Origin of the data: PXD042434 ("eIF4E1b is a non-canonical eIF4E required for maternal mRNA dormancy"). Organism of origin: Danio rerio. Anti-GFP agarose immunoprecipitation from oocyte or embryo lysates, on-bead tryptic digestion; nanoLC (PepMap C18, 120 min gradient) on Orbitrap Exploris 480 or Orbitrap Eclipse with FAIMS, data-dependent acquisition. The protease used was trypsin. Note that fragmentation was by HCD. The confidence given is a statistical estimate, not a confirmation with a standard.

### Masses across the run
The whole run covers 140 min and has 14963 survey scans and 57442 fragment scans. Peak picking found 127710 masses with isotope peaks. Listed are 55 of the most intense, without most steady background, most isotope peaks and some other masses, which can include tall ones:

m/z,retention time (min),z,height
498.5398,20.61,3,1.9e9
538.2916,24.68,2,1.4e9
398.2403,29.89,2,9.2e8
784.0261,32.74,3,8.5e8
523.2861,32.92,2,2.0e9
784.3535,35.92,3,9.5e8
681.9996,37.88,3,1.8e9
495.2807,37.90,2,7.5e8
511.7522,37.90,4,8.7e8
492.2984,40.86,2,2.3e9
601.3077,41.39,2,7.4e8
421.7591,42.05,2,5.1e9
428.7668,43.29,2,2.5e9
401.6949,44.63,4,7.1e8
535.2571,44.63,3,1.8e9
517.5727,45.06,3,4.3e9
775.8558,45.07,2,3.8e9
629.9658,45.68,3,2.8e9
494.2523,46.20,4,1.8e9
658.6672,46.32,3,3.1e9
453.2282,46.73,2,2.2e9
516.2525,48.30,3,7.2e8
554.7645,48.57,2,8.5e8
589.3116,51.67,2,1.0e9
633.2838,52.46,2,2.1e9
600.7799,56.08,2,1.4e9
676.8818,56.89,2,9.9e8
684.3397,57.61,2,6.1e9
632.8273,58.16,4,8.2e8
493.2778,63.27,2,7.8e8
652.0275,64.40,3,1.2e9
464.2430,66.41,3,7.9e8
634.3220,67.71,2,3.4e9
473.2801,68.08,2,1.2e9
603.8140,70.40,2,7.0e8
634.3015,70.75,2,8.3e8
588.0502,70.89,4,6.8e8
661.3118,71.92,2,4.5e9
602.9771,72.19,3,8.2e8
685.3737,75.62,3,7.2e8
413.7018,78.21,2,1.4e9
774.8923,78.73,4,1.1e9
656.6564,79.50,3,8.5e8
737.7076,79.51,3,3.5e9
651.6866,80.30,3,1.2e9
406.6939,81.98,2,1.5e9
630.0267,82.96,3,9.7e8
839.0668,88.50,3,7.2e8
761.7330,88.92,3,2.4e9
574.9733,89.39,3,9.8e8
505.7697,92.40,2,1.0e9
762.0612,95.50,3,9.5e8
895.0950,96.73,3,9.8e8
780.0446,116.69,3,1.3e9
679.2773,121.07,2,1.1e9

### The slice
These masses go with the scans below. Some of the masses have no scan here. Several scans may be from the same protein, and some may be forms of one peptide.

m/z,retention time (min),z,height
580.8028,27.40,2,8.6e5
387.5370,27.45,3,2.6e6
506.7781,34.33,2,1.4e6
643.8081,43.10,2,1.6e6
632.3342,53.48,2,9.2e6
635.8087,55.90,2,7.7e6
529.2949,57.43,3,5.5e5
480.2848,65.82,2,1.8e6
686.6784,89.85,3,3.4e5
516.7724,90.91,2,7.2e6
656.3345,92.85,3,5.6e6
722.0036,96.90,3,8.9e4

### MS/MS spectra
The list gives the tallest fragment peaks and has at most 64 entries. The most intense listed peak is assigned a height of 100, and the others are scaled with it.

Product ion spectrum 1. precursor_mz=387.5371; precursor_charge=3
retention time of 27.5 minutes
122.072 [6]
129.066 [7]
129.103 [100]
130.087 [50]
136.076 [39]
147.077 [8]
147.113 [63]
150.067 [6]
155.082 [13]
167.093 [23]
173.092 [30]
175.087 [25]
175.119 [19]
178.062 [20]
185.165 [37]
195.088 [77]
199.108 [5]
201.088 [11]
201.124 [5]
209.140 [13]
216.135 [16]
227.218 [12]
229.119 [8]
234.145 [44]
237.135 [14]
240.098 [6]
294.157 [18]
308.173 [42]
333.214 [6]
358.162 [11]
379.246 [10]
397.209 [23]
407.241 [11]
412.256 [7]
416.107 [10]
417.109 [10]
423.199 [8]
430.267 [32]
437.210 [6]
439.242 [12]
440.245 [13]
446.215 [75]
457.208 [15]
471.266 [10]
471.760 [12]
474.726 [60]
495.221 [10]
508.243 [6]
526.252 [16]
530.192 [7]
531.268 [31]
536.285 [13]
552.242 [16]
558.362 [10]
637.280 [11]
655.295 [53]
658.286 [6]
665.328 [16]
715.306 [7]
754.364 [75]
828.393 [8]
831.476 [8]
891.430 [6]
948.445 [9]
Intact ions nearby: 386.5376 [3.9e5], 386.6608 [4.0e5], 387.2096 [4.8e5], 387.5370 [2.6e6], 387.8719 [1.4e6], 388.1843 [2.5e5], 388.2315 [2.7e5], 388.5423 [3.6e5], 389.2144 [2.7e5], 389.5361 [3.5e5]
Matched peaks:
m/z 147.113: y1 +K
m/z 234.145: y2 +S
m/z 397.209: y3 +Y
m/z 199.108: y3 2+
m/z 526.252: y4 +E
m/z 655.295: y5 +E
m/z 754.364: y6 +V
m/z 891.430: y7 +H
m/z 446.215: y7 2+
m/z 948.445: y8 +G
m/z 474.726: y8 2+
m/z 531.268: y9 2+ +L
m/z 407.241: b4
m/z 129.103: y1-H2O
m/z 130.087: y1-NH3
m/z 216.135: y2-H2O
m/z 508.243: y4-H2O
m/z 637.280: y5-H2O
m/z 437.210: y7-H2O 2+
m/z 185.165: a2
m/z 379.246: a4
m/z 167.093: internal GH-CO
m/z 195.088: internal GH
m/z 201.124: internal VE-CO
m/z 209.140: internal HV-CO
m/z 229.119: internal VE
m/z 237.135: internal HV
m/z 294.157: internal GHV
m/z 308.173: internal LGH
m/z 358.162: internal VEE
m/z 423.199: internal GHVE
m/z 495.221: internal HVEE
m/z 136.076: Y immonium
Leading candidate: VLGHVEEYSK
Assignment confidence: near certain
Alternative assignments: none found
From: Very-long-chain (3R)-3-hydroxyacyl-CoA dehydratase (hacd2, A0A8M1PG07)

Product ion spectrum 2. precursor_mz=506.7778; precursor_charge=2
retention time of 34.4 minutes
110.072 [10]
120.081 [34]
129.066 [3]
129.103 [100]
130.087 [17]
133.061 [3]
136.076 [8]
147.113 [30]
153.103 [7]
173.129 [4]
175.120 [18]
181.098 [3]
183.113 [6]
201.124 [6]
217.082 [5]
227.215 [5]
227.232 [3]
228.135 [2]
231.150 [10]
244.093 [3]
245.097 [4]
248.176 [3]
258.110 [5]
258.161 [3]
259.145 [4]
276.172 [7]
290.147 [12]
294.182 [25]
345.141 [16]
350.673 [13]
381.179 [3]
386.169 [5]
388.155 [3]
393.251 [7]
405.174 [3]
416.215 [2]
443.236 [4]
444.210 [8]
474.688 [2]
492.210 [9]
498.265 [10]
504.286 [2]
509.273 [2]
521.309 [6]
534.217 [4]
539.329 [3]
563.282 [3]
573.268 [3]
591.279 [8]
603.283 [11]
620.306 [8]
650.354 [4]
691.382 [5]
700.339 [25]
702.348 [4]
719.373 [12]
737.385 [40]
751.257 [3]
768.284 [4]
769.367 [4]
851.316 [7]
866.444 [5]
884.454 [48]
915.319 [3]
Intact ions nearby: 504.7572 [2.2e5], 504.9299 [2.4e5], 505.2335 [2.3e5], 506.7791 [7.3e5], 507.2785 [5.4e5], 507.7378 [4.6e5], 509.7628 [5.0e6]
Matched peaks:
m/z 147.113: y1 +K
m/z 294.182: y2 +F
m/z 393.251: y3 +V
m/z 521.309: y4 +Q
m/z 650.354: y5 +E
m/z 737.385: y6 +S
m/z 884.454: y7 +F
m/z 276.172: b2 +KF
m/z 620.306: b5 +SEQ
m/z 719.373: b6 +V
m/z 866.444: b7 +F
m/z 129.103: y1-H2O
m/z 130.087: y1-NH3
m/z 504.286: y4-NH3
m/z 258.161: b2-H2O
m/z 259.145: b2-NH3
m/z 603.283: b5-NH3
m/z 702.348: b6-NH3
m/z 248.176: a2
m/z 691.382: a6
m/z 498.265: prec-NH3 2+
m/z 217.082: internal SE
m/z 228.135: internal QV
m/z 258.110: internal EQ
m/z 345.141: internal SEQ
m/z 444.210: internal SEQV
m/z 492.210: internal FSEQ
m/z 120.081: F immonium
Leading candidate: KFSEQVFK
Assignment confidence: near certain
Alternative assignments: none found
From: Flotillin (flot1b, Q6TH07)

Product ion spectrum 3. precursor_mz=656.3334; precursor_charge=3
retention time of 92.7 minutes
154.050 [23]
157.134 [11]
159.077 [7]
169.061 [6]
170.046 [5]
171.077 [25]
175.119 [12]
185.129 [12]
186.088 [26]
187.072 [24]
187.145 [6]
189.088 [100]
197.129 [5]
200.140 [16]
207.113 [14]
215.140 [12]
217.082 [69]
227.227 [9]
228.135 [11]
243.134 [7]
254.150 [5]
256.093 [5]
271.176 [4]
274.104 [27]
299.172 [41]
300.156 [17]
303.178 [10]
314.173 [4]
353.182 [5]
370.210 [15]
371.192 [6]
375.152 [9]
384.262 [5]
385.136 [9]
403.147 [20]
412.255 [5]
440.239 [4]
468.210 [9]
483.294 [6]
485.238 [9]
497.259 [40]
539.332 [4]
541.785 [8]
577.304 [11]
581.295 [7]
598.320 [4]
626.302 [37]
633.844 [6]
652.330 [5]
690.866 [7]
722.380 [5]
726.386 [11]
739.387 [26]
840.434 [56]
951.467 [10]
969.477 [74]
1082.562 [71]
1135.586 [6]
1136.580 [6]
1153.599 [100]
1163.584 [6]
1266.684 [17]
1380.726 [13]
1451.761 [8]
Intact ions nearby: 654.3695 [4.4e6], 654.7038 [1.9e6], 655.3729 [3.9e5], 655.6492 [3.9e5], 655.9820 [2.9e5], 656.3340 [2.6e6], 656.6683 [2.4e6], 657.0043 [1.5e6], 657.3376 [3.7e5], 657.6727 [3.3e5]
Matched peaks:
m/z 175.119: y1 +R
m/z 303.178: y2 +Q
m/z 440.239: y3 +H
m/z 497.259: y4 +G
m/z 626.302: y5 +E
m/z 739.387: y6 +L
m/z 840.434: y7 +T
m/z 969.477: y8 +E
m/z 485.238: y8 2+
m/z 1082.562: y9 +L
m/z 541.785: y9 2+
m/z 1153.599: y10 +A
m/z 577.304: y10 2+
m/z 1266.684: y11 +I
m/z 633.844: y11 2+
m/z 1380.726: y12 +N
m/z 690.866: y12 2+
m/z 1451.761: y13 +A
m/z 726.386: y13 2+
m/z 217.082: b2 +SE
m/z 274.104: b3 +G
m/z 403.147: b4 +E
m/z 951.467: y8-H2O
m/z 1135.586: y10-H2O
m/z 1136.580: y10-NH3
m/z 256.093: b3-H2O
m/z 385.136: b4-H2O
m/z 189.088: a2
m/z 375.152: a4
m/z 157.134: internal IA-CO
m/z 159.077: internal EG-CO
m/z 169.061: internal EG-H2O
m/z 185.129: internal IA
m/z 186.088: internal AN
m/z 187.072: internal EG
m/z 187.145: internal TL-CO
m/z 197.129: internal TL-H2O
m/z 200.140: internal NI-CO
m/z 215.140: internal TL
m/z 228.135: internal NI
m/z 243.134: internal EI
m/z 299.172: internal IAN
m/z 300.156: internal GEI
m/z 314.173: internal EIA
m/z 370.210: internal ANIA
m/z 371.192: internal GEIA
m/z 412.255: internal IANI
Leading candidate: SEGEIANIALETLEGHQR
Assignment confidence: near certain
Alternative assignments: none found
From: Flotillin (flot1b, Q6TH07)

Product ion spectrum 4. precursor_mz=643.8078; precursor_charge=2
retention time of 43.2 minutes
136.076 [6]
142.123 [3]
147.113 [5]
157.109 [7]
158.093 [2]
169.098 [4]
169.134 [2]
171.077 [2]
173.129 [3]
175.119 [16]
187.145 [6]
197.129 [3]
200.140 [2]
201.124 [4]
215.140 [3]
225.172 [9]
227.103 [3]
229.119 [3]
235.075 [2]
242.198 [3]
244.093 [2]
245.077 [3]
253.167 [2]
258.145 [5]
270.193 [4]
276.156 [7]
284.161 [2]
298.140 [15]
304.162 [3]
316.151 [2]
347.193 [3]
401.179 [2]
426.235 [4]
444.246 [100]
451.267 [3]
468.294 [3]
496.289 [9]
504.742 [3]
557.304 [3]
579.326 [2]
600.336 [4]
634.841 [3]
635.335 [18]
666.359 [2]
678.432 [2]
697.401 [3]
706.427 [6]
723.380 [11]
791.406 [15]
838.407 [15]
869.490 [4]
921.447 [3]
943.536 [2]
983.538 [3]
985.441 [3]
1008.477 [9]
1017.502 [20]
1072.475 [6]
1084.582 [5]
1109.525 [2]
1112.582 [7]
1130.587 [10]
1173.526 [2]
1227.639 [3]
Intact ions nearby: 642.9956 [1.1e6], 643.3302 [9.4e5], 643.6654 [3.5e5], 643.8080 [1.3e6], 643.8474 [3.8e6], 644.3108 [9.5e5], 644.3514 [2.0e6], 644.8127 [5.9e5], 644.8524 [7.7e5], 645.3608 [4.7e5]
Matched peaks:
m/z 175.119: y1 +R
m/z 451.267: y3 +YI
m/z 579.326: y4 +Q
m/z 666.359: y5 +S
m/z 723.380: y6 +G
m/z 838.407: y7 +D
m/z 985.441: y8 +M[Oxidation]
m/z 1072.475: y9 +S
m/z 1173.526: y10 +T
m/z 215.140: b2 +LT
m/z 157.109: y1-H2O
m/z 158.093: y1-NH3
m/z 921.447: y8-CH4SO
m/z 1008.477: y9-CH4SO
m/z 1109.525: y10-CH4SO
m/z 197.129: b2-H2O
m/z 284.161: b3-H2O
m/z 187.145: a2
m/z 136.076: Y immonium
Leading candidate: LTSM[Oxidation]DGSQYIR
Assignment confidence: near certain
Alternative assignments: none found
From: Estradiol 17-beta-dehydrogenase (hsd17b1, F1QUP2)
Further peaks fit a co-eluting peptide: RLPEPLYNER (2+, m/z 643.85): b2 270.193, y2 304.162, b4 496.289, b6 706.427, y6 791.406, b7 869.490, b8 983.538, y8 1017.502, b9 1112.582, y9 1130.587

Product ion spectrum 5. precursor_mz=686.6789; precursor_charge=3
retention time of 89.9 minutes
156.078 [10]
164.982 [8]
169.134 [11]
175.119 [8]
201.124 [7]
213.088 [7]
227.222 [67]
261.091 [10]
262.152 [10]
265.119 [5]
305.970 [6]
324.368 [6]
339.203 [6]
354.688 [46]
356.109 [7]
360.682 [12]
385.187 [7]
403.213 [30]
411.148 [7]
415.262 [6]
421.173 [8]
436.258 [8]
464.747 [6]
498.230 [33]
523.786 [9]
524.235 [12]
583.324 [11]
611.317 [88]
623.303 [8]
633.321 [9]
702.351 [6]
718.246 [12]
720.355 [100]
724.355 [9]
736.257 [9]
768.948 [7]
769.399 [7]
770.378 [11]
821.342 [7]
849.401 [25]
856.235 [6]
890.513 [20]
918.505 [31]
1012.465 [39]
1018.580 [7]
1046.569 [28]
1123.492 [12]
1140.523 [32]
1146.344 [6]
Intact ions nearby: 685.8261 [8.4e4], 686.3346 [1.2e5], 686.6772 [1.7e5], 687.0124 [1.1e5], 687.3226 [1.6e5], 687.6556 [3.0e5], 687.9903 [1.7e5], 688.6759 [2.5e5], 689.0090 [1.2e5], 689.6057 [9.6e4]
Matched peaks:
m/z 175.119: y1 +R
m/z 262.152: y2 +S
m/z 411.148: y3 +C[+45.9877]
m/z 524.235: y4 +L
m/z 623.303: y5 +V
m/z 720.355: y6 +P
m/z 360.682: y6 2+
m/z 849.401: y7 +E
m/z 1012.465: y8 +Y
m/z 1140.523: y9 +Q
m/z 724.355: y12 2+ +PPI
m/z 498.230: b4
m/z 611.317: b5 +L
m/z 354.688: b6 2+ +P
m/z 403.213: b7 2+ +P
m/z 918.505: b8 +I
m/z 1046.569: b9 +Q
m/z 523.786: b9 2+
m/z 702.351: y6-H2O
m/z 1123.492: y9-NH3
m/z 583.324: a5
m/z 890.513: a8
m/z 213.088: internal PD
m/z 339.203: internal PIQ
m/z 421.173: internal QYE
m/z 436.258: internal PPIQ
Leading candidate: ERPDLPPIQYEPVLC[+45.9877]SR
Assignment confidence: very likely
Alternative assignments: none found
From: Protein transport protein Sec23A (sec23a, Q7SZE5)

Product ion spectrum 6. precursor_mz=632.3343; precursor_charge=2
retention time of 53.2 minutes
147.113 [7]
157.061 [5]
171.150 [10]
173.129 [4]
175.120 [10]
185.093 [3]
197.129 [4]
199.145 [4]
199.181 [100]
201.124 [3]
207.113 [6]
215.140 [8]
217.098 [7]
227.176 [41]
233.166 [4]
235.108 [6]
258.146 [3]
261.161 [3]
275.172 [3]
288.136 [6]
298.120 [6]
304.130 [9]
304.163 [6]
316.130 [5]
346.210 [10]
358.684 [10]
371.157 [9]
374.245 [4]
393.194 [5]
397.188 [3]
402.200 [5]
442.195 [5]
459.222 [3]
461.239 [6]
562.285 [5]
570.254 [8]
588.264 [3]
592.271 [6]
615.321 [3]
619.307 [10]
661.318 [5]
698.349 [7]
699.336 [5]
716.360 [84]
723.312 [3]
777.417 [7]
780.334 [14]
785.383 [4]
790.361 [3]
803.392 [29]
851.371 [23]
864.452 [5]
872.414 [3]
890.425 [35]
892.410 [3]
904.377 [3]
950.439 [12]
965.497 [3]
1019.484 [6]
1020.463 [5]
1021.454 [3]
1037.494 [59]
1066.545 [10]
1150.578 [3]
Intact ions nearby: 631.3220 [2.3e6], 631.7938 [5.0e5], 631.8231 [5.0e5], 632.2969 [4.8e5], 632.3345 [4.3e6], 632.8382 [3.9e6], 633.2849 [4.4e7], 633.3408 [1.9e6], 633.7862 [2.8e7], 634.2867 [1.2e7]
Matched peaks:
m/z 147.113: y1 +K
m/z 275.172: y2 +Q
m/z 346.210: y3 +A
m/z 461.239: y4 +D
m/z 562.285: y5 +T
m/z 619.307: y6 +G
m/z 716.360: y7 +P
m/z 358.684: y7 2+
m/z 803.392: y8 +S
m/z 402.200: y8 2+
m/z 890.425: y9 +S
m/z 1037.494: y10 +F
m/z 1150.578: y11 +I
m/z 227.176: b2 +LI
m/z 374.245: b3 +F
m/z 258.146: y2-NH3
m/z 698.349: y7-H2O
m/z 699.336: y7-NH3
m/z 785.383: y8-H2O
m/z 393.194: y8-H2O 2+
m/z 872.414: y9-H2O
m/z 1019.484: y10-H2O
m/z 1020.463: y10-NH3
m/z 199.181: a2
m/z 185.093: internal SP
m/z 207.113: internal FS-CO
m/z 217.098: internal FS-H2O
m/z 233.166: internal IF-CO
m/z 235.108: internal FS
m/z 261.161: internal IF
m/z 371.157: internal PGTD
m/z 442.195: internal PGTDA
m/z 570.254: internal PGTDAQ
Leading candidate: LIFSSPGTDAQK
Assignment confidence: near certain
Alternative assignments: none found
From: Estradiol 17-beta-dehydrogenase (hsd17b1, F1QUP2)

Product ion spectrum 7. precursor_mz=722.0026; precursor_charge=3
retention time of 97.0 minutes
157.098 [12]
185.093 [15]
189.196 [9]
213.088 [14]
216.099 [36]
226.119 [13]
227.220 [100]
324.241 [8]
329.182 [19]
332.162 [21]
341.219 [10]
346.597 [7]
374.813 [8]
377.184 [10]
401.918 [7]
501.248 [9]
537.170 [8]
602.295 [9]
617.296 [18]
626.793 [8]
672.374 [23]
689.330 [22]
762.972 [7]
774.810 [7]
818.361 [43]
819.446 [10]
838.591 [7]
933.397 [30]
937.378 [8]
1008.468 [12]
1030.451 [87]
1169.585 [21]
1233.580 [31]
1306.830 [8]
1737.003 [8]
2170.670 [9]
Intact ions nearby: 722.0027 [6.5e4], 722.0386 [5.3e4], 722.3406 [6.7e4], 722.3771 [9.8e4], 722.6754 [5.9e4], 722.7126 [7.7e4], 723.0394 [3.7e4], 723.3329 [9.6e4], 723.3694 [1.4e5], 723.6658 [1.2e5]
Matched peaks:
m/z 501.248: y3 +YYR
m/z 602.295: y4 +T
m/z 689.330: y5 +S
m/z 933.397: y7 +DE
m/z 1030.451: y8 +P
m/z 185.093: b2 +SP
m/z 332.162: b3 +F
m/z 672.374: b6 +LQV
m/z 819.446: b7 +F
m/z 157.098: a2
m/z 213.088: internal PD
m/z 341.219: internal LQV
Leading candidate: SPFLQVFNNSPDESTYYR
Assignment confidence: near certain
Alternative assignments: none found
From: Protein transport protein Sec23A (sec23a, Q7SZE5)

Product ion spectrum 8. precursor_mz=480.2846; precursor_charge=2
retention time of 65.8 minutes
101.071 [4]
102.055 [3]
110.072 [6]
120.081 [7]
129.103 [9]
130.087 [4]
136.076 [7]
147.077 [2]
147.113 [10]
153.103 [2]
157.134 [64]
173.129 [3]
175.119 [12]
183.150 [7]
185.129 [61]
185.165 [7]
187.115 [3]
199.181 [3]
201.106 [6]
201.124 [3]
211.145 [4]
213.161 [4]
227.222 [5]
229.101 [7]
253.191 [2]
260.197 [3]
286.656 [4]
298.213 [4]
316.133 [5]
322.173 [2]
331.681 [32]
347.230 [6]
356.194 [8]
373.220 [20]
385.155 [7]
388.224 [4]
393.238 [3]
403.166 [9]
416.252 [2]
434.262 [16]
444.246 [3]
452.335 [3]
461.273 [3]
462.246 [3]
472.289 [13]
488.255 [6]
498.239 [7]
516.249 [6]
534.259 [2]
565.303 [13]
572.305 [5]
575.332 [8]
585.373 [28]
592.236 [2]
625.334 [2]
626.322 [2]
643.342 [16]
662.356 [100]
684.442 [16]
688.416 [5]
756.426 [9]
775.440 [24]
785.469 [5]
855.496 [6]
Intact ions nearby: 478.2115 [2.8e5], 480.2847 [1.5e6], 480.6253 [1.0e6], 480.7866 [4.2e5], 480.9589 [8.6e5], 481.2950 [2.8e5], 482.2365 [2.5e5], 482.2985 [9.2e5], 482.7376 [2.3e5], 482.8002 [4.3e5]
Matched peaks:
m/z 147.113: y1 +K
m/z 260.197: y2 +L
m/z 347.230: y3 +S
m/z 434.262: y4 +S
m/z 565.303: y5 +M
m/z 662.356: y6 +P
m/z 331.681: y6 2+
m/z 775.440: y7 +L
m/z 388.224: y7 2+
m/z 185.129: b2 +AL
m/z 298.213: b3 +L
m/z 129.103: y1-H2O
m/z 130.087: y1-NH3
m/z 416.252: y4-H2O
m/z 157.134: a2
m/z 173.129: internal SL-CO
m/z 183.150: internal LP-CO
m/z 201.106: internal PM-CO
m/z 201.124: internal SL
m/z 211.145: internal LP
m/z 229.101: internal PM
m/z 316.133: internal PMS
m/z 403.166: internal PMSS
m/z 516.249: internal PMSSL
Leading candidate: ALLPMSSLK
Assignment confidence: near certain
Alternative assignments: none found
From: Estradiol 17-beta-dehydrogenase (hsd17b1, F1QUP2)

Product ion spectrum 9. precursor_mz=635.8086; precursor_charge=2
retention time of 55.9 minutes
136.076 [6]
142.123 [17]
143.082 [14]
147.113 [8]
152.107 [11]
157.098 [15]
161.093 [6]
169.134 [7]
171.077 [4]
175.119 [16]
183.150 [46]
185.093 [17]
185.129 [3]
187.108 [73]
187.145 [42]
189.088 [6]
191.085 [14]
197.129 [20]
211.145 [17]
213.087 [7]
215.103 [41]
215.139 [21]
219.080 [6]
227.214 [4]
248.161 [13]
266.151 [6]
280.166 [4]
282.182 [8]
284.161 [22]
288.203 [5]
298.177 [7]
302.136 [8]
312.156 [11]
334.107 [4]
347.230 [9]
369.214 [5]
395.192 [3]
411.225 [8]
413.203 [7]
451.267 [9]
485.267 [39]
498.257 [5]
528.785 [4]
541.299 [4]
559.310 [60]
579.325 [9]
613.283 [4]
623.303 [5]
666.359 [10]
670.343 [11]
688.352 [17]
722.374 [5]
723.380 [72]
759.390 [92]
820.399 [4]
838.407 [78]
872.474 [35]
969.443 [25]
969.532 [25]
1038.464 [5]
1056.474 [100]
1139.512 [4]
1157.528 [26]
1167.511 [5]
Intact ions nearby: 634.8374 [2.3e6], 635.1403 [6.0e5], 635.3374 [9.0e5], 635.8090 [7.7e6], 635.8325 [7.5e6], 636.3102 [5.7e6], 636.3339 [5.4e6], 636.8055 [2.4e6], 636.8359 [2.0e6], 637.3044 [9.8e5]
Against scan 4, this peptide measures about 16.00 Da lighter. The peaks in common include scan 4's b2, y1, y3, y4, y5, y6 and y7. Shifted by that mass: that scan's y8 to 969.443, y9 to 1056.474, y10 to 1157.528.
Matched peaks:
m/z 175.119: y1 +R
m/z 288.203: y2 +I
m/z 451.267: y3 +Y
m/z 579.325: y4 +Q
m/z 666.359: y5 +S
m/z 723.380: y6 +G
m/z 838.407: y7 +D
m/z 969.443: y8 +M
m/z 1056.474: y9 +S
m/z 1157.528: y10 +T
m/z 215.139: b2 +LT
m/z 820.399: y7-H2O
m/z 1038.464: y9-H2O
m/z 1139.512: y10-H2O
m/z 197.129: b2-H2O
m/z 284.161: b3-H2O
m/z 187.145: a2
m/z 334.107: internal SMD
m/z 136.076: Y immonium
Leading candidate: LTSMDGSQYIR
Assignment confidence: near certain
Alternative assignments: none found
From: Estradiol 17-beta-dehydrogenase (hsd17b1, F1QUP2)
Further peaks fit a co-eluting peptide: DVSPIAEPDVTK (2+, m/z 635.83): y1 147.113, b2 215.103, y2 248.161, b3 302.136, y3 347.230, y5 559.310, y6 688.352, y7 759.390, y8 872.474, y9 969.532

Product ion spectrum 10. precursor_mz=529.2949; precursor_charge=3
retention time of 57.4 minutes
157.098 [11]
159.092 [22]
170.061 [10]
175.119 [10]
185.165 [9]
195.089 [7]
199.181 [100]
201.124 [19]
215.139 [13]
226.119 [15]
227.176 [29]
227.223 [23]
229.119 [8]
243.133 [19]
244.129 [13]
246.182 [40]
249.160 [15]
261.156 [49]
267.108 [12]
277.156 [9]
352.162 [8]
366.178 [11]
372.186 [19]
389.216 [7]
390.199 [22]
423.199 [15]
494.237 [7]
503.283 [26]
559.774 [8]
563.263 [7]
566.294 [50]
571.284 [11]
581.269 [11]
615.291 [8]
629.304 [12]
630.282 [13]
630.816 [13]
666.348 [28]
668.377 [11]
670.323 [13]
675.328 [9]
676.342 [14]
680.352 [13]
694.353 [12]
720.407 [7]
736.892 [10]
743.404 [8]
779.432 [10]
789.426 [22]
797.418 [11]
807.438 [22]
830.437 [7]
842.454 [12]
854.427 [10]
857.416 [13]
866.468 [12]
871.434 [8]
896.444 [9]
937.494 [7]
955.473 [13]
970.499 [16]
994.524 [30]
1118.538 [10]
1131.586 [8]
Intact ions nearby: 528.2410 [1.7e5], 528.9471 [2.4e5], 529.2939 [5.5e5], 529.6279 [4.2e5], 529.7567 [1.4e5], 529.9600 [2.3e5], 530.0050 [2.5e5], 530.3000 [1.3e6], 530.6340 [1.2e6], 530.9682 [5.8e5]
Matched peaks:
m/z 261.156: y2 +NK
m/z 390.199: y3 +E
m/z 503.283: y4 +I
m/z 666.348: y5 +Y
m/z 779.432: y6 +I
m/z 866.468: y7 +S
m/z 937.494: y8 +A
m/z 994.524: y9 +G
m/z 1131.586: y10 +H
m/z 566.294: y10 2+
m/z 630.816: y11 2+ +E
m/z 680.352: y12 2+ +V
m/z 736.892: y13 2+ +L
m/z 227.176: b2 +LL
m/z 720.407: b7
m/z 807.438: b8 +S
m/z 244.129: y2-NH3
m/z 372.186: y3-H2O
m/z 789.426: b8-H2O
m/z 199.181: a2
m/z 195.089: internal HG
m/z 201.124: internal SI
m/z 215.139: internal IE-CO
m/z 229.119: internal VE
m/z 243.133: internal IE
m/z 249.160: internal IY-CO
m/z 267.108: internal EH
m/z 277.156: internal IY
m/z 366.178: internal VEH
m/z 423.199: internal VEHG
Leading candidate: LLVEHGASIYIENK
Assignment confidence: near certain
Alternative assignments: none found
From: 26S proteasome non-ATPase regulatory subunit 10 (psmd10, Q6TGV5)

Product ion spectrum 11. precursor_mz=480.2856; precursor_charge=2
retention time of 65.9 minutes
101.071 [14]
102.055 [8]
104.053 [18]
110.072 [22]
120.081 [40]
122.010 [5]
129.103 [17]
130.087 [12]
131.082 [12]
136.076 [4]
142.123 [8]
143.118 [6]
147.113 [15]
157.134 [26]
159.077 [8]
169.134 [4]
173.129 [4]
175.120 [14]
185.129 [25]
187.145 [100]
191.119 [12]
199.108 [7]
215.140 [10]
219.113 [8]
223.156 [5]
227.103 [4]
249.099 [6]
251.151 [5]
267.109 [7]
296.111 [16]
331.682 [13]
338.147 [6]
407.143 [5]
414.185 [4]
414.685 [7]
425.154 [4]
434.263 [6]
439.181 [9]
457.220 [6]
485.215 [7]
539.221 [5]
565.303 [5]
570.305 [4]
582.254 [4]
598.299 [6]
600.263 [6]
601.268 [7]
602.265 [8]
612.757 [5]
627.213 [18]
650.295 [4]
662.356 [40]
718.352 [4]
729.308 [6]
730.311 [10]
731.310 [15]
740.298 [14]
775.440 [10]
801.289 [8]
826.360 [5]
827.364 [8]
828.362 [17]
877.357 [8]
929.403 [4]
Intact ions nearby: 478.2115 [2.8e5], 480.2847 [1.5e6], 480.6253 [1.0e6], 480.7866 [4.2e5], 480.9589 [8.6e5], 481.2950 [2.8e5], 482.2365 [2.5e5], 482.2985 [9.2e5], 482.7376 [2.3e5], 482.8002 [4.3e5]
The same precursor as scan 8 and at about the same time. The peaks in common include scan 8's b2, y1, y4, y5, y6, y6 2+ and y7.
Matched peaks:
m/z 147.113: y1 +K
m/z 434.263: y4 +SSL
m/z 565.303: y5 +M
m/z 662.356: y6 +P
m/z 331.682: y6 2+
m/z 775.440: y7 +L
m/z 185.129: b2 +AL
m/z 129.103: y1-H2O
m/z 130.087: y1-NH3
m/z 157.134: a2
m/z 104.053: M immonium
Leading candidate: ALLPMSSLK
Assignment confidence: near certain
Alternative assignments: none found
From: Estradiol 17-beta-dehydrogenase (hsd17b1, F1QUP2)

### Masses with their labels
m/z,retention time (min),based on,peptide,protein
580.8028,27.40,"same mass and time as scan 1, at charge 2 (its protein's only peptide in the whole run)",VLGHVEEYSK,hacd2 (rests on one peptide)
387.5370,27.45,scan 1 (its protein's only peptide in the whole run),VLGHVEEYSK,hacd2 (rests on one peptide)
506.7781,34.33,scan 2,KFSEQVFK,flot1b
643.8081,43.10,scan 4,LTSM[Oxidation]DGSQYIR,hsd17b1
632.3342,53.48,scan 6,LIFSSPGTDAQK,hsd17b1
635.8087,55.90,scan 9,LTSMDGSQYIR,hsd17b1
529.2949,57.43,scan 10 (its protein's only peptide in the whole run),LLVEHGASIYIENK,psmd10 (rests on one peptide)
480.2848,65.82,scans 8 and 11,ALLPMSSLK,hsd17b1
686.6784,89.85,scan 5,ERPDLPPIQYEPVLC[+45.9877]SR,sec23a
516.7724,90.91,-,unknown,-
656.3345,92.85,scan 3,SEGEIANIALETLEGHQR,flot1b
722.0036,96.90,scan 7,SPFLQVFNNSPDESTYYR,sec23a

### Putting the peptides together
- Scans 2 and 3: 2 peptides of Flotillin (flot1b, Q6TH07). These scans cover residues 92-109 and 126-133 of its 425 residues.
- Scans 4, 6, 8, 9 and 11: 3 peptides of Estradiol 17-beta-dehydrogenase (hsd17b1, F1QUP2). These scans cover residues 258-277 and 282-293 of its 293 residues.
- Scans 5 and 7: 2 peptides of Protein transport protein Sec23A (sec23a, Q7SZE5). These scans cover residues 47-63 and 587-604 of its 765 residues.